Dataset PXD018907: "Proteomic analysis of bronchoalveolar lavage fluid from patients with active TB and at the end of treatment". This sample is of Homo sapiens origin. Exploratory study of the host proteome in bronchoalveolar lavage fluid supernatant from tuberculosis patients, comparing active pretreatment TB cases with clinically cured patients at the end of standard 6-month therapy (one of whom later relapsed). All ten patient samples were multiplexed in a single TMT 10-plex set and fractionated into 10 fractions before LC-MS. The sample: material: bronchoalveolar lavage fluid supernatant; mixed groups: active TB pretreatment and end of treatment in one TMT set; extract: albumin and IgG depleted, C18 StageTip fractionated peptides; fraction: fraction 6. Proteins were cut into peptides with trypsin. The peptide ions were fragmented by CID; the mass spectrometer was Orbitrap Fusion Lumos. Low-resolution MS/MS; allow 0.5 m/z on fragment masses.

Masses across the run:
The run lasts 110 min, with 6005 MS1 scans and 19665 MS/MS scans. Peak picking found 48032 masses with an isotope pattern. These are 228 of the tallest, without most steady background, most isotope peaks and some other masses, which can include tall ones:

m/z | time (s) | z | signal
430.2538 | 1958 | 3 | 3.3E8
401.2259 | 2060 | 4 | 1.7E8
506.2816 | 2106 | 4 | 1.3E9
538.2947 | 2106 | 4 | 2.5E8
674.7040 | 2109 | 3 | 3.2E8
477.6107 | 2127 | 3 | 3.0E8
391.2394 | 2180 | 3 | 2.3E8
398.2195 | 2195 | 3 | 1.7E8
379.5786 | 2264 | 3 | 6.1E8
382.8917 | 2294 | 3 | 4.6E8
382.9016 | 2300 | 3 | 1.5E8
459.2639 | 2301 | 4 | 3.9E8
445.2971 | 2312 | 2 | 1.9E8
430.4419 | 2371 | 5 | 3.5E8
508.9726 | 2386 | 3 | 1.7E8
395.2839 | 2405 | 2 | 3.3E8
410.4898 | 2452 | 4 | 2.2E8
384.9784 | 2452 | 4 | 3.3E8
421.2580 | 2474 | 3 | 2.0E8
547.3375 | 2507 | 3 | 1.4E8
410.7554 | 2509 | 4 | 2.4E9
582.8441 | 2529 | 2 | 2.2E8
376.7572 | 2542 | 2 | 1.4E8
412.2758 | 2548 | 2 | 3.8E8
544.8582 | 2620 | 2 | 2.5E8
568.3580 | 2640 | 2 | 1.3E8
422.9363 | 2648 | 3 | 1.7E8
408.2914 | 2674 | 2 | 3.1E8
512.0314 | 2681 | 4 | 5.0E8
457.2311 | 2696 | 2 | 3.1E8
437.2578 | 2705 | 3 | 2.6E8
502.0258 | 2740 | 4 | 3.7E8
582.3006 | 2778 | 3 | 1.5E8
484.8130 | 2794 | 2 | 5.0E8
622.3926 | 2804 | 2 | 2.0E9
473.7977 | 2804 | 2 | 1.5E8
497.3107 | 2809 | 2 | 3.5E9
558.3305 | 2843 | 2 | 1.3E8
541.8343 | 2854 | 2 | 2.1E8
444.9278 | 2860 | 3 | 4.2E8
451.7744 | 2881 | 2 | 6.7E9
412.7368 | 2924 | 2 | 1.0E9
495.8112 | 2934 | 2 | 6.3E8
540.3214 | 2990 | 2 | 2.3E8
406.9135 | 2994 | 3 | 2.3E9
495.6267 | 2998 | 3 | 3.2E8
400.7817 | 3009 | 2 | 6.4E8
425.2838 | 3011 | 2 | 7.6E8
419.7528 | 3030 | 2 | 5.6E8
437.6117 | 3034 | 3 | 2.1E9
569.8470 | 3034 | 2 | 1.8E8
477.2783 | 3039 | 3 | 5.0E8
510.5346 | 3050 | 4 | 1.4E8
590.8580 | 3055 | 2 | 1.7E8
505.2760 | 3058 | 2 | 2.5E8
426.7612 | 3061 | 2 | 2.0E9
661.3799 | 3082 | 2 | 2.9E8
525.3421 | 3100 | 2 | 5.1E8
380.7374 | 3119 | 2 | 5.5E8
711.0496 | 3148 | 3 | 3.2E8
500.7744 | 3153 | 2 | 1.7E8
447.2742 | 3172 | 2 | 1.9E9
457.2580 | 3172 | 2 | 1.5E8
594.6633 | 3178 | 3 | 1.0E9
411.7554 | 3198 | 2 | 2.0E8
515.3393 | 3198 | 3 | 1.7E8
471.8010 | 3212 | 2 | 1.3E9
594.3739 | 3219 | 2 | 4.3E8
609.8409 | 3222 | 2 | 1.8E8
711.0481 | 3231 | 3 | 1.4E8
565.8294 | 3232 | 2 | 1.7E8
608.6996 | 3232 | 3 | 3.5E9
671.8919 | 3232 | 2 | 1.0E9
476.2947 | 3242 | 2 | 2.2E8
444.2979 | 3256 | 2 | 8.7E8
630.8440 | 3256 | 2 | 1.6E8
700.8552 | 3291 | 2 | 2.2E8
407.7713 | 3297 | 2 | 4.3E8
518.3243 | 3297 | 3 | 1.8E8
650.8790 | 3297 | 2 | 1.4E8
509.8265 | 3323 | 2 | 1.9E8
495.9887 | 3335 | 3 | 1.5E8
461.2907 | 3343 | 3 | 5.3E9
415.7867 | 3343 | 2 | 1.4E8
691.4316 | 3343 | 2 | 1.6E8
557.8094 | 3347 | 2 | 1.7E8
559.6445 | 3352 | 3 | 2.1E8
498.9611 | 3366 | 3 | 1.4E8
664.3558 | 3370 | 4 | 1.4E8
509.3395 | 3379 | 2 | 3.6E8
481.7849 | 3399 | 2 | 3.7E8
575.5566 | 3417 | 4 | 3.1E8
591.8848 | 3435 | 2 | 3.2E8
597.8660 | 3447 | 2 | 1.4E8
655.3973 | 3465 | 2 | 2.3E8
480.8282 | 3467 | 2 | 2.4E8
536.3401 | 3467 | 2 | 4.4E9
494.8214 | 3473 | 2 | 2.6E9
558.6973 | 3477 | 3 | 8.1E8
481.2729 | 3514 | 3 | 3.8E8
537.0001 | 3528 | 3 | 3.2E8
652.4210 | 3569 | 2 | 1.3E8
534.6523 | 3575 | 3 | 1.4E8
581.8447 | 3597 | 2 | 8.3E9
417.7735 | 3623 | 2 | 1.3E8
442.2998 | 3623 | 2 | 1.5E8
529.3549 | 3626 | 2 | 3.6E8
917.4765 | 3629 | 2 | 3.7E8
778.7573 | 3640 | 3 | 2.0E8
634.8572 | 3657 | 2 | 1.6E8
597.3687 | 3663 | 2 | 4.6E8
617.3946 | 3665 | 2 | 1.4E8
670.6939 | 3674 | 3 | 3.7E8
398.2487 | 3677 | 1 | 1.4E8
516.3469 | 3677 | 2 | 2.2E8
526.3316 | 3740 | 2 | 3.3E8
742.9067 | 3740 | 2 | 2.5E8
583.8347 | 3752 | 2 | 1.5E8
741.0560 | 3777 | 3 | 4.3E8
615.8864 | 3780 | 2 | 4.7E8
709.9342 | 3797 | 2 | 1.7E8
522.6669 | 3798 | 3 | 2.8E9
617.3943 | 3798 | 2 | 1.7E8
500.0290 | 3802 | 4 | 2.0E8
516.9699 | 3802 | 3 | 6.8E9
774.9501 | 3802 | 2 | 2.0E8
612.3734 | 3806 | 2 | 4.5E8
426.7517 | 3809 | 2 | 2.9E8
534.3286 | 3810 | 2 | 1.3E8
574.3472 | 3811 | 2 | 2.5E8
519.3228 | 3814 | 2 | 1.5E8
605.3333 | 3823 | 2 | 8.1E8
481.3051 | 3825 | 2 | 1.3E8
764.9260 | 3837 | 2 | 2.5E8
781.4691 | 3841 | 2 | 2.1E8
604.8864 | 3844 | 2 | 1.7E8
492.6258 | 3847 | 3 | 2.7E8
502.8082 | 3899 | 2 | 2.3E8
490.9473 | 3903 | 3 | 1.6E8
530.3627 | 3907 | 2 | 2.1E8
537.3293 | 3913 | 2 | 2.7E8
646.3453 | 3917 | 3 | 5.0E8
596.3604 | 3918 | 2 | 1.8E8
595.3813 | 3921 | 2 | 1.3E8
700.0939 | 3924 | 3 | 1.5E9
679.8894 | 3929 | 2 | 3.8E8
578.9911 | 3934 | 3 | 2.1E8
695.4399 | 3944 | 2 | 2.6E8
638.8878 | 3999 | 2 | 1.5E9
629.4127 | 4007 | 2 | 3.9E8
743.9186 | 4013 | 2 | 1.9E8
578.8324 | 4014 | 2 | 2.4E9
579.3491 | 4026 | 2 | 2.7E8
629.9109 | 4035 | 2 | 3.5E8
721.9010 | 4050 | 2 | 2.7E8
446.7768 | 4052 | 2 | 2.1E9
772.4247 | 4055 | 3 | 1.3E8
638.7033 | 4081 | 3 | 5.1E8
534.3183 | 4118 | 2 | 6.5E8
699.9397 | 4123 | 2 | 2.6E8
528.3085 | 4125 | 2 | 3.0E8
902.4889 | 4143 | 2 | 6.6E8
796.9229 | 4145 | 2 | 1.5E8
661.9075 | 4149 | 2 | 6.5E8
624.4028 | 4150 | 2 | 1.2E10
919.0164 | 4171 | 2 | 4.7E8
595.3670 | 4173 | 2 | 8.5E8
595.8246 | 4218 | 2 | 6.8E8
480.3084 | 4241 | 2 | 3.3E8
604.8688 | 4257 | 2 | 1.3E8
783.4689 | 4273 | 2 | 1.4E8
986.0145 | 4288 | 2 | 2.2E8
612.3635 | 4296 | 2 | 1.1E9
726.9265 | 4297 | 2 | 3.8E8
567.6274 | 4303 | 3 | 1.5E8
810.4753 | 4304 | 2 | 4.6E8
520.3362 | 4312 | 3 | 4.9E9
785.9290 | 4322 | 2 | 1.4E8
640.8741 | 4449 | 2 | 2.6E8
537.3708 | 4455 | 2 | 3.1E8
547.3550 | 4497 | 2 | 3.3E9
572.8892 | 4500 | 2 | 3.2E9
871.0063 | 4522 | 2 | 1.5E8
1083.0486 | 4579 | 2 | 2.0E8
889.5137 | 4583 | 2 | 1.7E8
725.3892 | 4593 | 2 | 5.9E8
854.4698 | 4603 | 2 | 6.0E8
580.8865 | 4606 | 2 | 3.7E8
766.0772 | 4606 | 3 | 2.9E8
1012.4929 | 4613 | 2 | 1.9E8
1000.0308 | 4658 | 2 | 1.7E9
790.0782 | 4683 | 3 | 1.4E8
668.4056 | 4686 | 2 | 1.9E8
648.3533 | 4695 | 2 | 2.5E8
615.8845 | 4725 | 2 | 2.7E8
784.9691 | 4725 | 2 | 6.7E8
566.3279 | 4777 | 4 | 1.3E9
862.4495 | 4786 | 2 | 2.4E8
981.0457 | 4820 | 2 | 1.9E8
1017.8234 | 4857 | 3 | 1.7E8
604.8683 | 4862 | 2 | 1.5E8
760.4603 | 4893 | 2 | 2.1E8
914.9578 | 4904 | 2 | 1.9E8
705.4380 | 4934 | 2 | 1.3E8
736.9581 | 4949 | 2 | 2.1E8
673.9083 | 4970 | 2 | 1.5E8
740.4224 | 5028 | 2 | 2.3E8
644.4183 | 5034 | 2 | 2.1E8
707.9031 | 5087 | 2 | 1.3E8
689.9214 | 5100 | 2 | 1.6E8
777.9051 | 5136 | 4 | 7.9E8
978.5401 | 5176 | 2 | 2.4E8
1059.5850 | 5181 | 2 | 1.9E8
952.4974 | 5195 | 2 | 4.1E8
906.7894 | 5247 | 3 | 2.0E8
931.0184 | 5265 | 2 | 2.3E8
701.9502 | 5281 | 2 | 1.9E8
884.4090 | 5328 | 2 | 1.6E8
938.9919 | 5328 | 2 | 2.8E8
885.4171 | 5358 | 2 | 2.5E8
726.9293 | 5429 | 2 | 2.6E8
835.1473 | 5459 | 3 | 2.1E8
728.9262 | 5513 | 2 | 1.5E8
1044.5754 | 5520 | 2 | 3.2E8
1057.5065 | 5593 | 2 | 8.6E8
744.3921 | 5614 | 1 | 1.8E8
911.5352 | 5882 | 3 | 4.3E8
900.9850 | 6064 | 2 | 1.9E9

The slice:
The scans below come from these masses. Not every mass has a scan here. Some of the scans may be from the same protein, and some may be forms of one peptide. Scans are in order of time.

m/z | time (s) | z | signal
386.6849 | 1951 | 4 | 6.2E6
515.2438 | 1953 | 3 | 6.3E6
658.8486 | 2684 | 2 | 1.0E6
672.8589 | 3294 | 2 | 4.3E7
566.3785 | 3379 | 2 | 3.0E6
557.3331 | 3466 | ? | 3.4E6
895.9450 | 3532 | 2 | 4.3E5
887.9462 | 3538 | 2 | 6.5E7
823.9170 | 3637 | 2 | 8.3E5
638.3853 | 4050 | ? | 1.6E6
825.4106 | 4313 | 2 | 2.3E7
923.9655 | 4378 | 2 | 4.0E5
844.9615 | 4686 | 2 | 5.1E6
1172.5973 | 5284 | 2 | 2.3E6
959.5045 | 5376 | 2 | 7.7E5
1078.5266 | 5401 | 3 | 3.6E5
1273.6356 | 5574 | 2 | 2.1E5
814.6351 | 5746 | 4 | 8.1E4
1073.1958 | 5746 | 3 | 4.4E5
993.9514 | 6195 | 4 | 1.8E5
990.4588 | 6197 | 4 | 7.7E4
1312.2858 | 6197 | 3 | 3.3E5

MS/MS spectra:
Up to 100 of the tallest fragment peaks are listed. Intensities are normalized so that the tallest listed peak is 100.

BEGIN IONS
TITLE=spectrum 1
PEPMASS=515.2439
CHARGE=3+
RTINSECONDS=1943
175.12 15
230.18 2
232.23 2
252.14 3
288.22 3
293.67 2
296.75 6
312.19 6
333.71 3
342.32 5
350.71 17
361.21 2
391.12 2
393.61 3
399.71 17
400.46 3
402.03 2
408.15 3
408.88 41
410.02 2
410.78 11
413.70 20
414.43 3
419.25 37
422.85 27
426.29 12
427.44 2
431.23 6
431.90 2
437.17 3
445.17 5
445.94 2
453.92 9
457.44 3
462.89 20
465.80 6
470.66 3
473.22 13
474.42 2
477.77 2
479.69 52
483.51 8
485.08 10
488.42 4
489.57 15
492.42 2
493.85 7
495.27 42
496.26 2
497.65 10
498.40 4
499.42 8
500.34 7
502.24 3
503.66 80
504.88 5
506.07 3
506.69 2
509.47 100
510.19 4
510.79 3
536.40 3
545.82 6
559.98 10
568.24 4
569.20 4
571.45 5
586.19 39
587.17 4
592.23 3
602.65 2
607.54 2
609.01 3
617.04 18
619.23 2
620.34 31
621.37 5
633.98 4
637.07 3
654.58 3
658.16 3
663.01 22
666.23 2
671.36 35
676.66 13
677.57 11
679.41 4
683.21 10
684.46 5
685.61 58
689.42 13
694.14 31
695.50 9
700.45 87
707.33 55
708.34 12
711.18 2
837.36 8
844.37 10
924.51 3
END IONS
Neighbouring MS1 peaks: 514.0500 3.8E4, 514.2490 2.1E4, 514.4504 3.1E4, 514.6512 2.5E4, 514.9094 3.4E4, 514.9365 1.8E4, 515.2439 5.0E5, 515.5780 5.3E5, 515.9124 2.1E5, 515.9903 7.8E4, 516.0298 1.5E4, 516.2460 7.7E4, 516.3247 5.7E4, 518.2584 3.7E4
Best hit: [TMT6plex]-GWFSHNC[Carbamidomethyl]NHR - 99%
Source protein: Scavenger receptor cysteine-rich domain-containing protein DMBT1 (DMBT1, Q9UGM3)
Fragment ions:
y1 175.12
y2 312.19
y3 426.29
y4 586.19
y5^2 350.71
y6 837.36
y6^2 419.25
y7^2 462.89
b2 473.22
b3 620.34
b4 707.33
b5 844.37
b5^2 422.85
b6^2 479.69
b7^2 559.98
b8^2 617.04
b9^2 685.61
y3-H2O 408.15
y4-H2O 568.24
y5-NH3 683.21
b4-H2O 689.42
b5-H2O^2 413.70
precursor-H2O^3 509.47
y3+i 427.44
b2+i 474.42
y4+i 587.17
b3+i 621.37
b4+i 708.34

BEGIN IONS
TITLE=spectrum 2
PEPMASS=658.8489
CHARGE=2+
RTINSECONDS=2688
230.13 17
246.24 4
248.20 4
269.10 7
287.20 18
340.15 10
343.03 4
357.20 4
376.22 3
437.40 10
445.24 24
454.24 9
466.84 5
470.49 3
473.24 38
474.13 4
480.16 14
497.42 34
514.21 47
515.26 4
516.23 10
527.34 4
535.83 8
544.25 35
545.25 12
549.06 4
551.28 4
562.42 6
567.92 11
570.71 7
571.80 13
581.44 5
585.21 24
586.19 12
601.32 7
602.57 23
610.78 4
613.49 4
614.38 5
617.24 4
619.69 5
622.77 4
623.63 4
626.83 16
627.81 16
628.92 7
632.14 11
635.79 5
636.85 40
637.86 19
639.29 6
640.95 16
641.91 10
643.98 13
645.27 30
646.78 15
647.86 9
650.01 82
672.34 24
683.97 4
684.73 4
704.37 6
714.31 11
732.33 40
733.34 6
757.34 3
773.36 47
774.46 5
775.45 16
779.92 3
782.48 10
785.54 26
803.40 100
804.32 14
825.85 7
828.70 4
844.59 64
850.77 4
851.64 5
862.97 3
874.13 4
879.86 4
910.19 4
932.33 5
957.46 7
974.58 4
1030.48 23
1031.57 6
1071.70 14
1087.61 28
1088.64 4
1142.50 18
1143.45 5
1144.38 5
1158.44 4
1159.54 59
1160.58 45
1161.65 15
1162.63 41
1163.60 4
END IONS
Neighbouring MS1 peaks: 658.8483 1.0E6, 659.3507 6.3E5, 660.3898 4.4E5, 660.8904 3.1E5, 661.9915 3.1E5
Best hit: [TMT6plex]-GWATSAPGNAR - 99%
Source protein: Scavenger receptor cysteine-rich domain-containing protein DMBT1 (DMBT1, Q9UGM3)
Fragment ions:
y2 246.24
y5 514.21
y6 585.21
y7 672.34
y8 773.36
y9 844.59
y10 1030.48
b1 287.20
b2 473.24
b3 544.25
b4 645.27
b5 732.33
b6 803.40
b8 957.46
b10 1142.50
b5-H2O 714.31
a2 445.24
a4 617.24
a5 704.37
a6 775.45
a3 or y10^2 516.23
precursor-H2O^2 650.01
b2+i 474.13
y5+i 515.26
b3+i 545.25
y6+i 586.19
b5+i 733.34
y8+i 774.46
b6+i 804.32
y10+i 1031.57
b10+i 1143.45

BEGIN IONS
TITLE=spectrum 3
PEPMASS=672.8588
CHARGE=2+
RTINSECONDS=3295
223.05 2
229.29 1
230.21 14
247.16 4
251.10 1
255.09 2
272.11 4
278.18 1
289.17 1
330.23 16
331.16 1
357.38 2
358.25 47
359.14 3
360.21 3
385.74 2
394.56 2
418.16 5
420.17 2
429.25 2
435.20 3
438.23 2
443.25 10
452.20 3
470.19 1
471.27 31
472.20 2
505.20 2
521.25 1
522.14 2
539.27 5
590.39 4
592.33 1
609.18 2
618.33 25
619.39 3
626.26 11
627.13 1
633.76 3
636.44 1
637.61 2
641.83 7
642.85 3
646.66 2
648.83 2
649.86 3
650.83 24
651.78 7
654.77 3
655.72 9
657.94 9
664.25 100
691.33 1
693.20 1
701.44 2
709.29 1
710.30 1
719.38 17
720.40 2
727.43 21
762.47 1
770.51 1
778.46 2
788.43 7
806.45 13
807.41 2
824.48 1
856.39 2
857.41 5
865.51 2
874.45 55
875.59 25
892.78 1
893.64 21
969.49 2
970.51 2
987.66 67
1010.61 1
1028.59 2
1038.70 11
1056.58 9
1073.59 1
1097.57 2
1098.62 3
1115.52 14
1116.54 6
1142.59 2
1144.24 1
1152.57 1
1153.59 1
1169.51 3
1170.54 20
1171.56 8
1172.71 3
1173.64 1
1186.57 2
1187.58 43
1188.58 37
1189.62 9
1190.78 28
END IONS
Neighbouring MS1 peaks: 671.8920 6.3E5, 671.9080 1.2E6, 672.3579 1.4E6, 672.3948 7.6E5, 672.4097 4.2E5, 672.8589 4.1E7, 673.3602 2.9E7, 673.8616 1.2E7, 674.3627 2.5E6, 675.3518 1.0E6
Best hit: [TMT6plex]-QIFTSSYNR - 99%
Source protein: Scavenger receptor cysteine-rich domain-containing protein DMBT1 (DMBT1, Q9UGM3)
Fragment ions:
y3 452.20
y4 539.27
y5 626.26
y6 727.43
y7 874.45
y8 987.66
b1 358.25
b2 471.27
b3 618.33
b4 719.38
b5 806.45
b6 893.64
b7 1056.58
b8 1170.54
y2-NH3 272.11
y3-NH3 435.20
y4-NH3 522.14
y7-H2O 856.39
y7-NH3 857.41
y8-NH3 970.51
b4-H2O 701.44
b5-H2O 788.43
b7-H2O 1038.70
a1 330.23
a2 443.25
a3 590.39
a6 865.51
a7 1028.59
a8 1142.59
precursor-H2O^2 664.25
b1+i 359.14
b2+i 472.20
b3+i 619.39
y5+i 627.13
b4+i 720.40
b5+i 807.41
y7+i 875.59
b8+i 1171.56

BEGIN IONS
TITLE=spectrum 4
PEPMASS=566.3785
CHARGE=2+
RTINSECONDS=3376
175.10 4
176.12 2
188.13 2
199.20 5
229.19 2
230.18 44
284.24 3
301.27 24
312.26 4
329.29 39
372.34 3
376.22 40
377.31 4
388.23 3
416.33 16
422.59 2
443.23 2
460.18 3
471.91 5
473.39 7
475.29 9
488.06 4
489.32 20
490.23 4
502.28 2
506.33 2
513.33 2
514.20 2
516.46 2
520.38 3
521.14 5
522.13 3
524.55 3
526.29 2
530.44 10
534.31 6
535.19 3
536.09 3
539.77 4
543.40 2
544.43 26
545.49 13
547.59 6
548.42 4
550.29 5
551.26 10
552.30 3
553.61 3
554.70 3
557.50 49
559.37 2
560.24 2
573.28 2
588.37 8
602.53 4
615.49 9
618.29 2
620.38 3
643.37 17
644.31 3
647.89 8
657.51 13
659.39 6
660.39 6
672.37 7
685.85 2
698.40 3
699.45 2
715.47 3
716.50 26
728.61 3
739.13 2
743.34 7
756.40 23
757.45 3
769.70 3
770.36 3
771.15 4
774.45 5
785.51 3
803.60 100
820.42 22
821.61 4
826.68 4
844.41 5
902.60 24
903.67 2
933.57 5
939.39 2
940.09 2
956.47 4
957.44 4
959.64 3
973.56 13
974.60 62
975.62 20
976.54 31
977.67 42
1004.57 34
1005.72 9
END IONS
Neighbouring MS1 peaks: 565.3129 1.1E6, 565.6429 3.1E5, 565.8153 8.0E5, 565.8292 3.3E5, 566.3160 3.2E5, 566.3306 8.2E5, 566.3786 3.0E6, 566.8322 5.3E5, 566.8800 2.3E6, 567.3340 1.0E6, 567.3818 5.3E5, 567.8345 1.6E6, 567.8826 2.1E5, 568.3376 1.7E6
Best hit: [TMT6plex]-VSGGIIK[TMT6plex] - 99%
Source protein: Scavenger receptor cysteine-rich domain-containing protein DMBT1 (DMBT1, Q9UGM3) (or a close relative)
Fragment ions:
y1 376.22
y2 489.32
y3 602.53
y4 659.39
y5 716.50
y6 803.60
b1 329.29
b2 416.33
b3 473.39
b4 530.44
b5 643.37
b6 756.40
y6-H2O 785.51
a1 301.27
a2 388.23
a5 615.49
precursor-H2O^2 557.50
y1+i 377.31
y2+i 490.23
b5+i 644.31
b6+i 757.45

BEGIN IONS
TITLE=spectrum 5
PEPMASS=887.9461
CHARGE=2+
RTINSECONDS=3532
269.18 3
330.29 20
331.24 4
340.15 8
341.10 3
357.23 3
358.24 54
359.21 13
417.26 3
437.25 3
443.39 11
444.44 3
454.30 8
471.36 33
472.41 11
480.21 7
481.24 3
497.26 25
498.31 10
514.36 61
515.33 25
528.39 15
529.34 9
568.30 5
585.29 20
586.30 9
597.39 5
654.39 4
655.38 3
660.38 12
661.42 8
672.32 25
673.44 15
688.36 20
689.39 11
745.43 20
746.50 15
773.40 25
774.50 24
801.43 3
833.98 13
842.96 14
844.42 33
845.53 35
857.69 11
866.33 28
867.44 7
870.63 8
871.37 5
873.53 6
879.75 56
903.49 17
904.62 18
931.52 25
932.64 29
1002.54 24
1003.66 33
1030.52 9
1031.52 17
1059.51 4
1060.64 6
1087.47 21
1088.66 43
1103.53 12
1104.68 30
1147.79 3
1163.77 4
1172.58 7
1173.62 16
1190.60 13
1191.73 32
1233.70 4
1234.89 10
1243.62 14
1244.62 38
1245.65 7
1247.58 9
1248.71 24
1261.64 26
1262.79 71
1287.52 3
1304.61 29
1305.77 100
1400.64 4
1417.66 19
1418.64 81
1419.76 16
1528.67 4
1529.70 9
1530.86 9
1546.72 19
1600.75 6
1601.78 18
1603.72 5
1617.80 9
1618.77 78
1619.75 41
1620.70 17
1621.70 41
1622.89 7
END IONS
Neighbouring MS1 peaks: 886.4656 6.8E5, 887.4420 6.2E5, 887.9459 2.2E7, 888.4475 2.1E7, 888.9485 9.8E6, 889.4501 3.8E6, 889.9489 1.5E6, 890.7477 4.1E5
Against scan 2, this peptide measures about 458.19 Da heavier. Recurring here: scan 2's y5, y6, y7, y8, y9 and y10. Moved by the same mass: that scan's b1 to 745.43 (b5 here), b2 to 931.52 (b6 here), b3 to 1002.54 (b7 here), b4 to 1103.53 (b8 here), b5 to 1190.60 (b9 here).
Best hit: [TMT6plex]-QLGC[Carbamidomethyl]GWATSAPGNAR - 99%
Source protein: Scavenger receptor cysteine-rich domain-containing protein DMBT1 (DMBT1, Q9UGM3)
Fragment ions:
y4 417.26
y5 514.36
y6 585.29
y7 672.32
y8 773.40
y9 844.42
y10 1030.52
y11 1087.47
y12 1247.58
y13 1304.61
y14 1417.66
b1 358.24
b2 471.36
b3 528.39
b4 688.36
b5 745.43
b6 931.52
b7 1002.54
b8 1103.53
b9 1190.60
b10 1261.64
b13 1529.70
b14 1600.75
y5-NH3 497.26
y6-NH3 568.30
y7-H2O 654.39
y13-NH3 1287.52
y14-NH3 1400.64
b2-NH3 454.30
b9-H2O 1172.58
b9-NH3 1173.62
b10-H2O 1243.62
b10-NH3 1244.62
a1 330.29
a2 443.39
a4 660.38
a6 903.49
a10 1233.70
b1+i 359.21
b2+i 472.41
y5-NH3+i 498.31
y5+i 515.33
y6+i 586.30
b4+i 689.39
b10-NH3+i 1245.65
b13+i 1530.86

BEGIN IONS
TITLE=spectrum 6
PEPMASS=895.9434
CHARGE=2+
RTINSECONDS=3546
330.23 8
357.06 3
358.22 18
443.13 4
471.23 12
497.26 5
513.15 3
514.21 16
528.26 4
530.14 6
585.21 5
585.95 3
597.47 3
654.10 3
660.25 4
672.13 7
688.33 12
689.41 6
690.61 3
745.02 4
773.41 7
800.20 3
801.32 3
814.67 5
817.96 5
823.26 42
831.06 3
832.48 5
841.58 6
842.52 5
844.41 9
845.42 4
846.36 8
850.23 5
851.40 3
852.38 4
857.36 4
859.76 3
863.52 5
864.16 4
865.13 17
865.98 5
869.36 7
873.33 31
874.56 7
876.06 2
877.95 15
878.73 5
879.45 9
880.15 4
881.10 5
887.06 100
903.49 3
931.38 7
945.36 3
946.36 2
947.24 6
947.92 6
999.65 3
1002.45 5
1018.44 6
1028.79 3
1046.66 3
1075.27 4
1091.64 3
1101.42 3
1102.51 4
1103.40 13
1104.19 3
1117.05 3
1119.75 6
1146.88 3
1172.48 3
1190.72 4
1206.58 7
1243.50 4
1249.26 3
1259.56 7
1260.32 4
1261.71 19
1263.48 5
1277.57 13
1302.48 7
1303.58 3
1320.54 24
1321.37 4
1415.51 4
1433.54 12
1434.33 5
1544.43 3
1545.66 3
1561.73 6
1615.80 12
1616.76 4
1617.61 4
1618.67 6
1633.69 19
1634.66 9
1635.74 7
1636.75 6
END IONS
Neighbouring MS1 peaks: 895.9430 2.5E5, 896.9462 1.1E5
Against scan 5, the neutral mass is about 15.99 Da heavier. Shared peaks include scan 5's b1, b2, b3, b4, y5, y6, y8 and y9. Moved by the same mass: scan 5's b7 to 1018.44, b9 to 1206.58, b10 to 1277.57, b13 to 1545.66, b14 to 1616.76.
Best hit: [TMT6plex]-QLGC[Carbamidomethyl]GW[Oxidation]ATSAPGNAR - 90%
Source protein: Scavenger receptor cysteine-rich domain-containing protein DMBT1 (DMBT1, Q9UGM3)
Fragment ions:
y5 514.21
y6 585.21
y8 773.41
y9 844.41
y11 1103.40
y12 1263.48
y13 1320.54
y14 1433.54
b1 358.22
b2 471.23
b3 528.26
b4 688.33
b7 1018.44
b9 1206.58
b10 1277.57
b13 1545.66
b14 1616.76
y5-NH3 497.26
y13-H2O 1302.48
y14-H2O 1415.51
b8-H2O 1101.42
b8-NH3 1102.51
b10-H2O 1259.56
a1 330.23
a4 660.25
precursor-H2O^2 887.06
b4+i 689.41
y9+i 845.42
y13+i 1321.37
b14+i 1617.61

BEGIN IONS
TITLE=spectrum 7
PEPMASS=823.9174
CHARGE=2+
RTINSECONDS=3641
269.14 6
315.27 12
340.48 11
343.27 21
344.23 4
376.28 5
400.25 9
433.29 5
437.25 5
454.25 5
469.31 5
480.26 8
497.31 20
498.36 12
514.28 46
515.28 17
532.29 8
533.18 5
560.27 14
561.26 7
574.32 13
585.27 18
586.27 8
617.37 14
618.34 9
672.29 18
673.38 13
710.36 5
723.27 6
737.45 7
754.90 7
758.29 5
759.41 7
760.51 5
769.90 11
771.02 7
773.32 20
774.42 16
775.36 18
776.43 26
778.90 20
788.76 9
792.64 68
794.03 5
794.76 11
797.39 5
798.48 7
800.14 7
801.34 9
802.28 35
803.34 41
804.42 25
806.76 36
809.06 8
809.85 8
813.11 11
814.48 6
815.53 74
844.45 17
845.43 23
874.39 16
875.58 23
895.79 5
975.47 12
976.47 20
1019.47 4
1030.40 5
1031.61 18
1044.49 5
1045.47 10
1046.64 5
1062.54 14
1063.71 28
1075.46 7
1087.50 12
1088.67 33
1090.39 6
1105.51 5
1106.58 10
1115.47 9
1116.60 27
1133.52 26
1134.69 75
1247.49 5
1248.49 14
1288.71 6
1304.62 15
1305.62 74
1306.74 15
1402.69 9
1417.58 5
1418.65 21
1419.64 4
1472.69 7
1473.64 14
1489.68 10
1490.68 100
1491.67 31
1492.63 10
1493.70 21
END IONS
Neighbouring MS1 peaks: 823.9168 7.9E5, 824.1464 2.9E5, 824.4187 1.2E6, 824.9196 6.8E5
Against scan 5, the neutral mass is about 128.06 Da lighter. Shared peaks include that scan's y6, y7, y8, y9, y10, y11, y12 and y13. Shifted by that mass: scan 5's b2 to 343.27 (b1 here), b3 to 400.25 (b2 here), b4 to 560.27 (b3 here), b5 to 617.37 (b4 here), b6 to 803.34 (b5 here).
Best hit: [TMT6plex]-LGC[Carbamidomethyl]GWATSAPGNAR - 99%
Source protein: Scavenger receptor cysteine-rich domain-containing protein DMBT1 (DMBT1, Q9UGM3)
Fragment ions:
y5 514.28
y6 585.27
y7 672.29
y8 773.32
y9 844.45
y10 1030.40
y11 1087.50
y12 1247.49
y13 1304.62
b1 343.27
b2 400.25
b3 560.27
b4 617.37
b5 803.34
b6 874.39
b7 975.47
b8 1062.54
b9 1133.52
b13 1472.69
y5-NH3 497.31
b8-H2O 1044.49
b9-H2O 1115.47
a1 315.27
a3 532.29
a5 775.36
a9 1105.51
y5+i 515.28
y6+i 586.27
b5+i 804.42

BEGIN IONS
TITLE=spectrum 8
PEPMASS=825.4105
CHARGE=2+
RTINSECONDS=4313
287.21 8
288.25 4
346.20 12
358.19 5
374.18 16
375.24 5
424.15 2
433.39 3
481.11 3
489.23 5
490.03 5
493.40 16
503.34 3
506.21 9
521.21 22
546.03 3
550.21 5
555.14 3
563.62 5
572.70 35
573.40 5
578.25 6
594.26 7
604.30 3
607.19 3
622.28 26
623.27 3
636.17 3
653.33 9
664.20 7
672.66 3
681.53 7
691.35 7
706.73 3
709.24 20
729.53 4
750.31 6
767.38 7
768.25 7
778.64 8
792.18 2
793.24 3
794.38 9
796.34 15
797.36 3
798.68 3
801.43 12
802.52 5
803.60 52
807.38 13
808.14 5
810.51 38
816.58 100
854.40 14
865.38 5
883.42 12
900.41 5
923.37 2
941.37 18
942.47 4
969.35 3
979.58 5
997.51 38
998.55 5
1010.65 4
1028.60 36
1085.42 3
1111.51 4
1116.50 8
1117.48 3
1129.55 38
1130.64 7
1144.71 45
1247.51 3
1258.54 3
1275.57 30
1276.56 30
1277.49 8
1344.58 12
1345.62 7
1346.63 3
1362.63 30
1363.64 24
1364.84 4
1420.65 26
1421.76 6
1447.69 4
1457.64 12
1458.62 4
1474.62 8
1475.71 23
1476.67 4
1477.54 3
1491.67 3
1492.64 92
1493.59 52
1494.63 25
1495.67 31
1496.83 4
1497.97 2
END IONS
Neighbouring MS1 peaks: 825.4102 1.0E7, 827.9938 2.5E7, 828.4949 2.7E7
Best hit: [TMT6plex]-GSFTSSSNFMSIR - 99%
Source protein: Scavenger receptor cysteine-rich domain-containing protein DMBT1 (DMBT1, Q9UGM3)
Fragment ions:
y4 506.21
y5 653.33
y6 767.38
y7 854.40
y8 941.37
y9 1028.60
y10 1129.55
y11 1276.56
y12 1363.64
b1 287.21
b2 374.18
b3 521.21
b4 622.28
b5 709.24
b6 796.34
b7 883.42
b8 997.51
b9 1144.71
b10 1275.57
b11 1362.63
b12 1475.71
y3-NH3 358.19
y4-NH3 489.23
y6-NH3 750.31
y8-H2O 923.37
y10-H2O 1111.51
b3-H2O 503.34
b4-H2O 604.30
b5-H2O 691.35
b7-H2O 865.38
b11-H2O 1344.58
b12-H2O 1457.64
a2 346.20
a3 493.40
a4 594.26
a9 1116.50
a12 1447.69
precursor-H2O^2 816.58
b4+i 623.27
b6+i 797.36
y8+i 942.47
b8+i 998.55
y10+i 1130.64
y11+i 1277.49
y12+i 1364.84
b12+i 1476.67

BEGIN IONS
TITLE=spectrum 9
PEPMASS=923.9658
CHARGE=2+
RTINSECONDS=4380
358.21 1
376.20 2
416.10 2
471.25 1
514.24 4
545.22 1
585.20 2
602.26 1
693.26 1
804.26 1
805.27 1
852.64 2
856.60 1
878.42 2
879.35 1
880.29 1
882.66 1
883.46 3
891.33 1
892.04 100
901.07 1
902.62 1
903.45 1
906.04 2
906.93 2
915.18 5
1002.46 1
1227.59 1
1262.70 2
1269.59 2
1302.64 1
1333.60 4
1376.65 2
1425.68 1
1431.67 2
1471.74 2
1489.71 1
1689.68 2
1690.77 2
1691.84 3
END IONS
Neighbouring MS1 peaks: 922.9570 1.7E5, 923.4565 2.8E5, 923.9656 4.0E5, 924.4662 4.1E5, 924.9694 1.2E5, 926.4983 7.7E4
Best hit: [TMT6plex]-QLGC[Carbamidomethyl]GWAM[Oxidation]LAPGNAR - 90%
Source protein: Scavenger receptor cysteine-rich domain-containing protein DMBT1 (DMBT1, Q9UGM3)
Fragment ions:
y5 514.24
b7 1002.46
b10 1333.60
precursor-H2O^2 915.18

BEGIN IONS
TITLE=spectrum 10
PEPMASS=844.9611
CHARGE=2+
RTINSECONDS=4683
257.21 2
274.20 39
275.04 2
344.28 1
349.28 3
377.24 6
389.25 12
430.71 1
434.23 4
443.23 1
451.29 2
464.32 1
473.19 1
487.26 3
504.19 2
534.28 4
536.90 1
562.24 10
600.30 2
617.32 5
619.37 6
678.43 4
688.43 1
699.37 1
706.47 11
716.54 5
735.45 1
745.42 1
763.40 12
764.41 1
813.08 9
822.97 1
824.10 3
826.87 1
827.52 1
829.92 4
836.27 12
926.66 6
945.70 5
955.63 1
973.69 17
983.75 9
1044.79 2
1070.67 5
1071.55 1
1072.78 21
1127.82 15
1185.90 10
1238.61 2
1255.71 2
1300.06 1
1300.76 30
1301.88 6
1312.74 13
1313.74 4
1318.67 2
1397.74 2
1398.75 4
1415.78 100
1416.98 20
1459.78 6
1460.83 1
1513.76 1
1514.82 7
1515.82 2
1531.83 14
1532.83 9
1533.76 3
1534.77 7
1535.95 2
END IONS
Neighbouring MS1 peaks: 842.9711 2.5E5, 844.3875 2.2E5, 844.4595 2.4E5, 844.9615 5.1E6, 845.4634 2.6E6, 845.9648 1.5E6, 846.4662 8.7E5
Best hit: [TMT6plex]-FGQGSGPIVLDDVR - 99%
Source protein: Scavenger receptor cysteine-rich domain-containing protein DMBT1 (DMBT1, Q9UGM3)
Fragment ions:
y2 274.20
y3 389.25
y5 617.32
y6 716.54
y8 926.66
y9 983.75
y10 1070.67
y11 1127.82
y12 1255.71
y13 1312.74
b1 377.24
b2 434.23
b3 562.24
b4 619.37
b5 706.47
b6 763.40
b8 973.69
b9 1072.78
b10 1185.90
b11 1300.76
b12 1415.78
b13 1514.82
y2-NH3 257.21
y4-NH3 487.26
b5-H2O 688.43
b6-H2O 745.42
b12-H2O 1397.74
b12-NH3 1398.75
a1 349.28
a3 534.28
a5 678.43
precursor-H2O^2 836.27
b6+i 764.41
y10+i 1071.55
b11+i 1301.88
y13+i 1313.74
b12+i 1416.98
b13+i 1515.82

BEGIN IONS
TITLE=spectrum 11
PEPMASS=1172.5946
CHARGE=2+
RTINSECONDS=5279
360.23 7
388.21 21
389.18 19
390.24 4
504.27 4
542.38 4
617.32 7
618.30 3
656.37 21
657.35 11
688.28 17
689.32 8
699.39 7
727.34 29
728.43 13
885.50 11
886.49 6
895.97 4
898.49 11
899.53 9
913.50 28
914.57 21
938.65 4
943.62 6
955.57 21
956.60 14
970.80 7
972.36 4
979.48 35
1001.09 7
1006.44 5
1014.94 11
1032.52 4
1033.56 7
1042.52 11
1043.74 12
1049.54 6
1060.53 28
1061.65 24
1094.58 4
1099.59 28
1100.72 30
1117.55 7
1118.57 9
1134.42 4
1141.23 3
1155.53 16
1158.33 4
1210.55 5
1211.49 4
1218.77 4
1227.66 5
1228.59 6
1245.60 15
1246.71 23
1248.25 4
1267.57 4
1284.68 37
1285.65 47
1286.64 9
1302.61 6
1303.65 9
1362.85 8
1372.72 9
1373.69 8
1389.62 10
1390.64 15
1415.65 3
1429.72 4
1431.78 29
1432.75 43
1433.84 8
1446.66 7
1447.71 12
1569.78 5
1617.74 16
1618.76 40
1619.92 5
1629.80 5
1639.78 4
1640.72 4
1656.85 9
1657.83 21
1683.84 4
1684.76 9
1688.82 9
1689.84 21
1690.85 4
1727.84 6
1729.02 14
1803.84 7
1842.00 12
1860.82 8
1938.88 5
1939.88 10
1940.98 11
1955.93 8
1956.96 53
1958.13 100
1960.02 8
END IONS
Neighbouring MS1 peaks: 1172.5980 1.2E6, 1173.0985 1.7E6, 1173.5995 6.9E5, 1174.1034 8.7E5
Best hit: [TMT6plex]-SAPGNAWFGQGSGPIALDDVR - 99%
Source protein: Scavenger receptor cysteine-rich domain-containing protein DMBT1 (DMBT1, Q9UGM3)
Fragment ions:
y3 389.18
y4 504.27
y5 617.32
y6 688.28
y8 898.49
y9 955.57
y13 1284.68
y14 1431.78
y15 1617.74
y16 1688.82
y19 1956.96
y19^2 979.48
b2 388.21
b4 542.38
b5 656.37
b6 727.34
b7 913.50
b8 1060.53
b9 1117.55
b10 1245.60
b11 1302.61
b12 1389.62
b13 1446.66
b15 1656.85
b16 1727.84
b18 1955.93
y12-NH3 1210.55
y13-NH3 1267.57
y19-NH3 1939.88
b10-NH3 1228.59
b11-NH3 1285.65
b12-NH3 1372.72
b13-NH3 1429.72
b15-NH3 1639.78
a2 360.23
a6 699.39
a7 885.50
a8 1032.52
y10 or b8-H2O 1042.52
y11 or b9-H2O 1099.59
y3+i 390.24
y5+i 618.30
b5+i 657.35
y6+i 689.32
b6+i 728.43
b7+i 914.57
y9+i 956.60
y12-NH3+i 1211.49
b11-NH3+i 1286.64
b12-NH3+i 1373.69
b15-NH3+i 1640.72
y19-NH3+i 1940.98

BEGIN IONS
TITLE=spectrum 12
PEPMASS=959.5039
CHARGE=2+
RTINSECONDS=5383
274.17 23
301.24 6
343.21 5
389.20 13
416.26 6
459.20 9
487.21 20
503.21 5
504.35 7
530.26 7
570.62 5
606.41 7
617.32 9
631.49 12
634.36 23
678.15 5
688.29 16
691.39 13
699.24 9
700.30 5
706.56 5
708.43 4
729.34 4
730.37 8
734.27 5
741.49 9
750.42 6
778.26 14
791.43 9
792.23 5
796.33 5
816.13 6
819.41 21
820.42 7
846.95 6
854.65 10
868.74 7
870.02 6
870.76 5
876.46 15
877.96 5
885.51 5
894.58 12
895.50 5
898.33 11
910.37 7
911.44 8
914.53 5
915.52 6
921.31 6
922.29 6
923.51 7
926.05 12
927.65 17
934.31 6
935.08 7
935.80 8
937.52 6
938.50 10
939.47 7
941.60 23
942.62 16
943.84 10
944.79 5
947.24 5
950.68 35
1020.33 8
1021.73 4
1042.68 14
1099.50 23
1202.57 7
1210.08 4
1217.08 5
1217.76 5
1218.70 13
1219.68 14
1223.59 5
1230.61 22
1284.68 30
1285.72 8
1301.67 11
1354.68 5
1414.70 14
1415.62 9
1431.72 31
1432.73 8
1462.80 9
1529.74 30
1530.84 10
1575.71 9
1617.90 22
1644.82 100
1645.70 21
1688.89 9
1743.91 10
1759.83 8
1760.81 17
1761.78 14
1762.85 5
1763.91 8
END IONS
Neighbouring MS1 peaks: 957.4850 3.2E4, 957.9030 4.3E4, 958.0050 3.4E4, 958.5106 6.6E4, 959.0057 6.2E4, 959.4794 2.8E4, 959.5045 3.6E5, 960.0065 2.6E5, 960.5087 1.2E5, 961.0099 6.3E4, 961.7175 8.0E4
Compared with scan 11, the neutral mass is about 426.18 Da lighter. Shared peaks include scan 11's y3, y4, y5, y6, y13, y14 and y15. Shifted by that mass: scan 11's b6 to 301.24 (b1 here), b8 to 634.36 (b3 here), b9 to 691.39 (b4 here), b10 to 819.41 (b5 here), b11 to 876.46 (b6 here).
Best hit: [TMT6plex]-AWFGQGSGPIALDDVR - 99%
Source protein: Scavenger receptor cysteine-rich domain-containing protein DMBT1 (DMBT1, Q9UGM3)
Fragment ions:
y2 274.17
y3 389.20
y4 504.35
y5 617.32
y6 688.29
y10 1042.68
y13 1284.68
y14 1431.72
y15 1617.90
b1 301.24
b3 634.36
b4 691.39
b5 819.41
b6 876.46
b10 1230.61
b11 1301.67
b13 1529.74
b14 1644.82
b15 1743.91
y9-H2O 937.52
y9-NH3 938.50
a2 459.20
a3 606.41
a5 791.43
b2 or y4-NH3 487.21
y11 or b9-H2O 1099.50
b12 or y14-NH3 1414.70
precursor-H2O^2 950.68
b5+i 820.42
y9-NH3+i 939.47
y13+i 1285.72
y14+i 1432.73
b13+i 1530.84
b14+i 1645.70

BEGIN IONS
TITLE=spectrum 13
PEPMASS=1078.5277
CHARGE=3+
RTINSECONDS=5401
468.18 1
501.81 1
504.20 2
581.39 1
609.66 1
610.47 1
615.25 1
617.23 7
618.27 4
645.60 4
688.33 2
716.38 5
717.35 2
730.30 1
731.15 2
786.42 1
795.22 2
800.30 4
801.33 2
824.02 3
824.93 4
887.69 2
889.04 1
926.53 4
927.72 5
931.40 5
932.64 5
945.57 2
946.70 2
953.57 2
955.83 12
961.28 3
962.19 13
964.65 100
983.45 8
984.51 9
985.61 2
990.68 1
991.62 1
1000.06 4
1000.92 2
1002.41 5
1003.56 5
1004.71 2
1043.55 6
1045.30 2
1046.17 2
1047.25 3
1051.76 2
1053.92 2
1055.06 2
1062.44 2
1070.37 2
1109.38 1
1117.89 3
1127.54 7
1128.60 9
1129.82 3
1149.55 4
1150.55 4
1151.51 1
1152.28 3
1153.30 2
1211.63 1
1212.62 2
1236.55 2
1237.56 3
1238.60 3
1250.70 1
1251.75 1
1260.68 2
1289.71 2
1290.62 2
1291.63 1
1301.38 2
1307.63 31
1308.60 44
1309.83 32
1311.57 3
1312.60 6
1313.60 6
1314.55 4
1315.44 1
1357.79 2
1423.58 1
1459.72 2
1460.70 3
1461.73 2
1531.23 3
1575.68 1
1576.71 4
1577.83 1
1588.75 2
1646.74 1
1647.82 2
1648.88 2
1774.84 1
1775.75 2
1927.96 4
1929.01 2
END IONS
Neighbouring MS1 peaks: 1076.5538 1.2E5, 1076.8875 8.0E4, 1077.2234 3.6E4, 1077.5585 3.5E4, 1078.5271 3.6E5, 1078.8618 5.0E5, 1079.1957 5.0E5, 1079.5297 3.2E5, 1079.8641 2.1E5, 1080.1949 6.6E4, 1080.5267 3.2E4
Compared with scan 10, the neutral mass is about 1544.65 Da heavier. The peaks in common include that scan's y5, y6, y8, y9, y10, y11 and y13.
Best hit: [TMT6plex]-QLGC[Carbamidomethyl]GWAM[Oxidation]SAPGNAQFGQGSGPIVLDDVR - 99%
Source protein: Scavenger receptor cysteine-rich domain-containing protein DMBT1 (DMBT1, Q9UGM3)
Fragment ions:
y5 617.23
y6 716.38
y8 926.53
y9 983.45
y10 1070.37
y11 1127.54
y13 1312.60
y14 1459.72
y23^2 1152.28
b6 931.40
b7 1002.41
b8 1149.55
b9 1236.55
b10 1307.63
b14 1646.74
b14^2 824.02
y12-H2O 1237.56
y19-NH3^2 955.83
b7-H2O 984.51
b7-H2O+i 985.61
y13+i 1313.60
b14+i 1647.82

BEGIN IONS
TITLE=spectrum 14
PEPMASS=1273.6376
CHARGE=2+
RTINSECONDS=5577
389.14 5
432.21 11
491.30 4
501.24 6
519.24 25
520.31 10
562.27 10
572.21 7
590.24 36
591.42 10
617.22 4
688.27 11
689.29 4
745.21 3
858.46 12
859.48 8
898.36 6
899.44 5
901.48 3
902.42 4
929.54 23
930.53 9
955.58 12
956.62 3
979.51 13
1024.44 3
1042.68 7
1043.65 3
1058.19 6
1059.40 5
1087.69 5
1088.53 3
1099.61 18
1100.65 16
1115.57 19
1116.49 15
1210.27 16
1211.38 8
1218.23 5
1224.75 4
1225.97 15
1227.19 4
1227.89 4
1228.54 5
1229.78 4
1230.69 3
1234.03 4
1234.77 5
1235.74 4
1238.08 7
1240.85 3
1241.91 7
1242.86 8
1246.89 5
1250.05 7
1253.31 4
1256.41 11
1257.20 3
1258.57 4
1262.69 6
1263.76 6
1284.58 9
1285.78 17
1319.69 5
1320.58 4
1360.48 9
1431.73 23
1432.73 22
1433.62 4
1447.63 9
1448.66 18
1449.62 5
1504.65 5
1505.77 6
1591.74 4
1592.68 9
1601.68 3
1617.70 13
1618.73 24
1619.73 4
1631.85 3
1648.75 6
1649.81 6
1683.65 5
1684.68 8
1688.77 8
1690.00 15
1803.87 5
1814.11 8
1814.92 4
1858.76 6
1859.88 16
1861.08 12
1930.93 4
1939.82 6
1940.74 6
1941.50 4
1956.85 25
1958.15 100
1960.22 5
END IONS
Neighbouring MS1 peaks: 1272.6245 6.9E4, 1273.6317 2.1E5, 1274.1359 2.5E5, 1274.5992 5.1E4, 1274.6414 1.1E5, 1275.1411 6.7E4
Against scan 11, this peptide measures about 202.09 Da heavier. The peaks in common include that scan's y6, y8, y9, y13, y14, y15, y16 and y19. Moved by the same mass: scan 11's b2 to 590.24 (b4 here), b5 to 858.46 (b7 here), b6 to 929.54 (b8 here), b7 to 1115.57 (b9 here), b8 to 1262.69 (b10 here).
Best hit: [TMT6plex]-AMSAPGNAWFGQGSGPIALDDVR - 99%
Source protein: Scavenger receptor cysteine-rich domain-containing protein DMBT1 (DMBT1, Q9UGM3)
Fragment ions:
y3 389.14
y5 617.22
y6 688.27
y8 898.36
y9 955.58
y10 1042.68
y11 1099.61
y13 1284.58
y14 1431.73
y15 1617.70
y16 1688.77
y18 1859.88
y19 1956.85
y21^2 1058.19
b2 432.21
b3 519.24
b4 590.24
b7 858.46
b8 929.54
b9 1115.57
b10 1262.69
b11 1319.69
b12 1447.63
b13 1504.65
b14 1591.74
b15 1648.75
b17 1858.76
y10-H2O 1024.44
b3-H2O 501.24
b4-H2O 572.21
b15-NH3 1631.85
a3 491.30
a4 562.27
a8 901.48
a9 1087.69
b3+i 520.31
b4+i 591.42
y6+i 689.29
b7+i 859.48
b8+i 930.53
y9+i 956.62
y10+i 1043.65
y11+i 1100.65
b9+i 1116.49
b11+i 1320.58
y14+i 1432.73
b13+i 1505.77
b15+i 1649.81

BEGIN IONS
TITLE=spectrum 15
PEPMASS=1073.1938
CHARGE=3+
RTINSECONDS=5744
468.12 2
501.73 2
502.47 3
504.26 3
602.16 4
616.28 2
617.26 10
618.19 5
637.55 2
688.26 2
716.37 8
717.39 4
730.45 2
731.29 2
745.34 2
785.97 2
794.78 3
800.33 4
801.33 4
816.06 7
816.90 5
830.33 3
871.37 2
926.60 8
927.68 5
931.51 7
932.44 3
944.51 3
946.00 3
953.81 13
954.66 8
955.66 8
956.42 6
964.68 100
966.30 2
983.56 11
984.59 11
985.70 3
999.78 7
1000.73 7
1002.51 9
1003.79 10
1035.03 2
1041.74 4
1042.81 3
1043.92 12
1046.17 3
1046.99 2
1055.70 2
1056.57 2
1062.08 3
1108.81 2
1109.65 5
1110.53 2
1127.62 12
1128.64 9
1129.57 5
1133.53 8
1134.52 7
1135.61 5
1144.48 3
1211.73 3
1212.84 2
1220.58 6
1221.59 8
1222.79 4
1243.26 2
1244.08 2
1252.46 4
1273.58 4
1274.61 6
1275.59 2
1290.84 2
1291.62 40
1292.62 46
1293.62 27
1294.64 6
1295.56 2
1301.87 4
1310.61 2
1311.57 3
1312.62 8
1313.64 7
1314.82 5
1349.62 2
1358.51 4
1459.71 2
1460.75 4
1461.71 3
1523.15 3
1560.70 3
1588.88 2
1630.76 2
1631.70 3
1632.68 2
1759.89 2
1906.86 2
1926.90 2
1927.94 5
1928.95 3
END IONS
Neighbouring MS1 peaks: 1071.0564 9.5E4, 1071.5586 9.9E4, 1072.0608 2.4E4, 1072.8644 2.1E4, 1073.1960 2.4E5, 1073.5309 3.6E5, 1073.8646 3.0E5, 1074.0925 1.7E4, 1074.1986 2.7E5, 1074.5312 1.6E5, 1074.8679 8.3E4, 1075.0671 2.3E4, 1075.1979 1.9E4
Relative to scan 13, this peptide measures about 16.00 Da lighter. Shared peaks include scan 13's b7, y5, y6, y8, y9, y11, y13 and y14. Moved by the same mass, divided by the ion's charge: that scan's b8 to 1133.53, b9 to 1220.58, b10 to 1291.62, b14 to 1630.76, b14^2 to 816.06.
Best hit: [TMT6plex]-QLGC[Carbamidomethyl]GWAMSAPGNAQFGQGSGPIVLDDVR - 99%
Source protein: Scavenger receptor cysteine-rich domain-containing protein DMBT1 (DMBT1, Q9UGM3)
Fragment ions:
y4 504.26
y5 617.26
y6 716.37
y8 926.60
y9 983.56
y11 1127.62
y13 1312.62
y14 1459.71
y14^2 730.45
y19 1926.90
b5 745.34
b6 931.51
b7 1002.51
b8 1133.53
b9 1220.58
b10 1291.62
b14 1630.76
b14^2 816.06
b16^2 953.81
b18^2 1046.17
y19-NH3^2 955.66
b7-H2O 984.59
b10-H2O 1273.58
b10-NH3 1274.61
b24-H2O^2 1292.62
y5+i 618.19
y8+i 927.68
b6+i 932.44
b7-H2O+i 985.70
y11+i 1128.64
b10-NH3+i 1275.59
y13+i 1313.64

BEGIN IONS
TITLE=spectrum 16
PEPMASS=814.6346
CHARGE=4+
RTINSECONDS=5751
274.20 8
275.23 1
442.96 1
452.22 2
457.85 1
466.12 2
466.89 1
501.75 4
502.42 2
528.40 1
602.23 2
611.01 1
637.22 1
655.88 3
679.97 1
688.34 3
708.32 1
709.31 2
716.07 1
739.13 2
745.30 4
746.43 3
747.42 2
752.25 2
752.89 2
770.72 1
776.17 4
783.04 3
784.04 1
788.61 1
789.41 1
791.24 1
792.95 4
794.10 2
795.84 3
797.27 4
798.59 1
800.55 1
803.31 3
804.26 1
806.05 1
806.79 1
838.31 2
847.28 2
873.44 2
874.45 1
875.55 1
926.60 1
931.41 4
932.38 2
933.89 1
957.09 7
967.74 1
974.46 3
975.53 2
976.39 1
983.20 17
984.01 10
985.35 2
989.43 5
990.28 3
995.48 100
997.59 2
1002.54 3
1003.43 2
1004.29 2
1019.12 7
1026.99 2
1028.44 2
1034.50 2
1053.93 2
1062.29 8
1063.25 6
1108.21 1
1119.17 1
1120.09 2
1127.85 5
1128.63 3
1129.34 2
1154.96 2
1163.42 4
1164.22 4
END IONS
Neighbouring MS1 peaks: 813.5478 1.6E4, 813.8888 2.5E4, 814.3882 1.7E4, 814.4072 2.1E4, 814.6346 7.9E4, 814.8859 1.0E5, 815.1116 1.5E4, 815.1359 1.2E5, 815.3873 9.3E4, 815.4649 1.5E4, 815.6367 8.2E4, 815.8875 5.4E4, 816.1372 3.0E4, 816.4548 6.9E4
Best hit: unidentified

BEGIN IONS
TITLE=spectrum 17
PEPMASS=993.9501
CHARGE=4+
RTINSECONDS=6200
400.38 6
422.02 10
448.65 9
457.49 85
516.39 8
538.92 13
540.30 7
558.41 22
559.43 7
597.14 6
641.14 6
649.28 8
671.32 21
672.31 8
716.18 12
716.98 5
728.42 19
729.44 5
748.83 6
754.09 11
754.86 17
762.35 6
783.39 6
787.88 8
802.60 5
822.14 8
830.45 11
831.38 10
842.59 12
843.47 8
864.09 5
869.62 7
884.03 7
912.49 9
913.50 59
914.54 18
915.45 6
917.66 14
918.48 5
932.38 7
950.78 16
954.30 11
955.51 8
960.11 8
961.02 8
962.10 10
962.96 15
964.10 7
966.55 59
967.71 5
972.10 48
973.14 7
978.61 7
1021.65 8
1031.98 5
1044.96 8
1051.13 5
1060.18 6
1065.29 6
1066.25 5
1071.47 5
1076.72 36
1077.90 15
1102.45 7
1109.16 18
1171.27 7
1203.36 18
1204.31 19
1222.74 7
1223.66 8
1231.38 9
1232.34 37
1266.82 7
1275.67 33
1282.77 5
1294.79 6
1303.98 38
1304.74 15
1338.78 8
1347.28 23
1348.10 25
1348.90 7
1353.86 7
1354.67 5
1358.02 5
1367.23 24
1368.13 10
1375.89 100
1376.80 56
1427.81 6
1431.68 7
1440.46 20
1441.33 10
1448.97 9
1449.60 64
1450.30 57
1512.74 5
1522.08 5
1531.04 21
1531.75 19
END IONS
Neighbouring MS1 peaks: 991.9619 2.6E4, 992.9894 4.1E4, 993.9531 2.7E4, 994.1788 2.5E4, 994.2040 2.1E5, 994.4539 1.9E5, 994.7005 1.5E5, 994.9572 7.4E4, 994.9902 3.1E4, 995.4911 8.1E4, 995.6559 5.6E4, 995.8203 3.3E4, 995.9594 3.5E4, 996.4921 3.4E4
Best hit: none found

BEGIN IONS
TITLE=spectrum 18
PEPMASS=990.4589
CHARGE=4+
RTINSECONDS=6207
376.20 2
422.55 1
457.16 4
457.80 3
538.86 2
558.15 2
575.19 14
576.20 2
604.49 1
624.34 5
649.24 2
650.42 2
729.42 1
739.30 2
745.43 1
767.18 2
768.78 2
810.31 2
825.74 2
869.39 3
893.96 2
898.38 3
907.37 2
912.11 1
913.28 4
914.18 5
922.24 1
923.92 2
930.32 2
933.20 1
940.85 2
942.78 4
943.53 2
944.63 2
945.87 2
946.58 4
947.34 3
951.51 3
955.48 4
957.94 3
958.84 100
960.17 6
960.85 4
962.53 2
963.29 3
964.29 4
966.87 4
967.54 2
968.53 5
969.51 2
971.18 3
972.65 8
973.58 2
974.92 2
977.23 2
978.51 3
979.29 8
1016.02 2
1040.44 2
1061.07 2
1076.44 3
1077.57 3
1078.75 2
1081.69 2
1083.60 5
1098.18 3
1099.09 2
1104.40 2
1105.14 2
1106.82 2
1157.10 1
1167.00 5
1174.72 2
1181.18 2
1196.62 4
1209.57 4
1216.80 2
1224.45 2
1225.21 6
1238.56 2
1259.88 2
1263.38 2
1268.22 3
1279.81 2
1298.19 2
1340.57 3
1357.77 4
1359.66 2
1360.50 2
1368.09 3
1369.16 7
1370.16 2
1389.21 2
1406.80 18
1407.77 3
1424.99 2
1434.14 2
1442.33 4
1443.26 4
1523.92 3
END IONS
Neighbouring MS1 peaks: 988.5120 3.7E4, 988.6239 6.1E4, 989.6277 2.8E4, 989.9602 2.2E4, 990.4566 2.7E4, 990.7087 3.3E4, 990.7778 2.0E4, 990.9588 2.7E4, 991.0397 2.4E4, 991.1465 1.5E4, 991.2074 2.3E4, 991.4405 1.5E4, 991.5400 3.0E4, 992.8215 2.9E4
Best hit: [TMT6plex]-AVSALGNAYFGSGSGPITLDDVEC[Carbamidomethyl]SGTESTLWQC[Carbamidomethyl]R, carrying an aluminium ion in place of three protons (+23.958 Da) at an undetermined site - 25%
Source protein: Scavenger receptor cysteine-rich domain-containing protein DMBT1 (DMBT1, Q9UGM3), if the peptide is right
Fragment ions:
y4 649.24
y22^2 1268.22
y26^2 1442.33
y27^2 1523.92
b13-H2O 1406.80

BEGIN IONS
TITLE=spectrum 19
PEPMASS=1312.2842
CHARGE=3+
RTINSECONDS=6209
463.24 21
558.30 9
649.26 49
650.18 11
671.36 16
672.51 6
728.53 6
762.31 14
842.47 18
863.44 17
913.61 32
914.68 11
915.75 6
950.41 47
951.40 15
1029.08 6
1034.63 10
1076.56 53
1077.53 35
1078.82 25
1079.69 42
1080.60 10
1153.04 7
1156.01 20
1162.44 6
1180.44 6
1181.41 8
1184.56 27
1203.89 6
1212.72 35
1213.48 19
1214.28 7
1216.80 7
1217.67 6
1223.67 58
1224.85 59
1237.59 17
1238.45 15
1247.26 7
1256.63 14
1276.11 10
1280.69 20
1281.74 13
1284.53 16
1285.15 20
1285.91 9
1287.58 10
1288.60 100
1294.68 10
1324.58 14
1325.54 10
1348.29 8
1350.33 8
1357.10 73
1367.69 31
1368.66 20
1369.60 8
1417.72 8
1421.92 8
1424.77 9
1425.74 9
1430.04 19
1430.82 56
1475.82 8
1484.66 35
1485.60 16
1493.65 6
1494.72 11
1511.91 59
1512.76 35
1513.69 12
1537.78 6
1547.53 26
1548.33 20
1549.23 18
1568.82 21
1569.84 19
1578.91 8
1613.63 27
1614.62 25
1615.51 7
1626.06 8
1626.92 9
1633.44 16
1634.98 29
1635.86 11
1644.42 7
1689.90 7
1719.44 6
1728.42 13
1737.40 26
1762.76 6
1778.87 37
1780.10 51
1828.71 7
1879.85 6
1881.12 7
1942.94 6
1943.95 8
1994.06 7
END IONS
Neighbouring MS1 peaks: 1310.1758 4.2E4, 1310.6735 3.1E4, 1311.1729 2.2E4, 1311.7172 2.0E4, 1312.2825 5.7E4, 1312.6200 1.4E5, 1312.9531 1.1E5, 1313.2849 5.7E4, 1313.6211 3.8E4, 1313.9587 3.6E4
Best hit: [TMT6plex]-AVSALGNAYFGSGSGPITLDDVEC[Carbamidomethyl]SGTESTLWQC[Carbamidomethyl]R - 99%
Source protein: Scavenger receptor cysteine-rich domain-containing protein DMBT1 (DMBT1, Q9UGM3)
Fragment ions:
y3 463.24
y4 649.26
y5 762.31
y6 863.44
y7 950.41
y9 1180.44
y10 1237.59
y11 1324.58
y12 1484.66
y13 1613.63
y16 1942.94
y18^2 1078.82
y21^2 1212.72
y23^2 1284.53
y26^2 1430.04
y27^2 1511.91
y28^2 1547.53
b4 558.30
b5 671.36
b6 728.53
b7 842.47
b8 913.61
b9 1076.56
b10 1223.67
b11 1280.69
b12 1367.69
b13 1424.77
b15 1568.82
b17 1778.87
b18 1879.85
b34^2 1881.12
y9-H2O 1162.44
y22-H2O^2 1247.26
b14-NH3 1494.72
b31-H2O^2 1634.98
y4+i 650.18
b5+i 672.51
b8+i 914.68
y7+i 951.40
b9+i 1077.53
y10+i 1238.45
b11+i 1281.74
y11+i 1325.54
b12+i 1368.66
b13+i 1425.74
y12+i 1485.60
b15+i 1569.84
y13+i 1614.62
y16+i 1943.95

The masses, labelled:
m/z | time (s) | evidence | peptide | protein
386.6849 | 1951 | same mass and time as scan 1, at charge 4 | [TMT6plex]-GWFSHNC[Carbamidomethyl]NHR | DMBT1
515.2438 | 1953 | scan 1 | [TMT6plex]-GWFSHNC[Carbamidomethyl]NHR | DMBT1
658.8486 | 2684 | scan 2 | [TMT6plex]-GWATSAPGNAR | DMBT1
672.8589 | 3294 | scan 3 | [TMT6plex]-QIFTSSYNR | DMBT1
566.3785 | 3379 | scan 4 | [TMT6plex]-VSGGIIK[TMT6plex] | DMBT1 (or a close relative)
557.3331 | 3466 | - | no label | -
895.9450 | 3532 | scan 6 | [TMT6plex]-QLGC[Carbamidomethyl]GW[Oxidation]ATSAPGNAR | DMBT1
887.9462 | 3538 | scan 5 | [TMT6plex]-QLGC[Carbamidomethyl]GWATSAPGNAR | DMBT1
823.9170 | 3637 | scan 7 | [TMT6plex]-LGC[Carbamidomethyl]GWATSAPGNAR | DMBT1
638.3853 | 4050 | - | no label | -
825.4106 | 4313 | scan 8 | [TMT6plex]-GSFTSSSNFMSIR | DMBT1
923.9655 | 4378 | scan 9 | [TMT6plex]-QLGC[Carbamidomethyl]GWAM[Oxidation]LAPGNAR | DMBT1
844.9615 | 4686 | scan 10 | [TMT6plex]-FGQGSGPIVLDDVR | DMBT1
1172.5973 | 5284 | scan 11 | [TMT6plex]-SAPGNAWFGQGSGPIALDDVR | DMBT1
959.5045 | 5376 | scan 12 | [TMT6plex]-AWFGQGSGPIALDDVR | DMBT1
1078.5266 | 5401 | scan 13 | [TMT6plex]-QLGC[Carbamidomethyl]GWAM[Oxidation]SAPGNAQFGQGSGPIVLDDVR | DMBT1
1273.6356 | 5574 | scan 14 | [TMT6plex]-AMSAPGNAWFGQGSGPIALDDVR | DMBT1
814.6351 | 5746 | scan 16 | no label | -
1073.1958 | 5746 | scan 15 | [TMT6plex]-QLGC[Carbamidomethyl]GWAMSAPGNAQFGQGSGPIVLDDVR | DMBT1
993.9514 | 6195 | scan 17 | no label | -
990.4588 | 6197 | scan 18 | [TMT6plex]-AVSALGNAYFGSGSGPITLDDVEC[Carbamidomethyl]SGTESTLWQC[Carbamidomethyl]R, carrying an aluminium ion in place of three protons (+23.958 Da) at an undetermined site (only a guess) | DMBT1, if the peptide is right
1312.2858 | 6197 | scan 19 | [TMT6plex]-AVSALGNAYFGSGSGPITLDDVEC[Carbamidomethyl]SGTESTLWQC[Carbamidomethyl]R | DMBT1

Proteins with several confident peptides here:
- Scans 1, 2, 3, 4, 5, 6, 7, 8, 9, 10, 11, 12, 13, 14, 15 and 19: 14 peptides of Scavenger receptor cysteine-rich domain-containing protein DMBT1 (DMBT1, Q9UGM3). These scans cover residues 148-170, 274-302, 403-417, 534-548, 1846-1854, 1932-1966, 1969-1978, 2086-2098 and 2201-2207 of its 2413 residues. 1 of the peptides could also come from a close relative. Scan 18 may belong here too.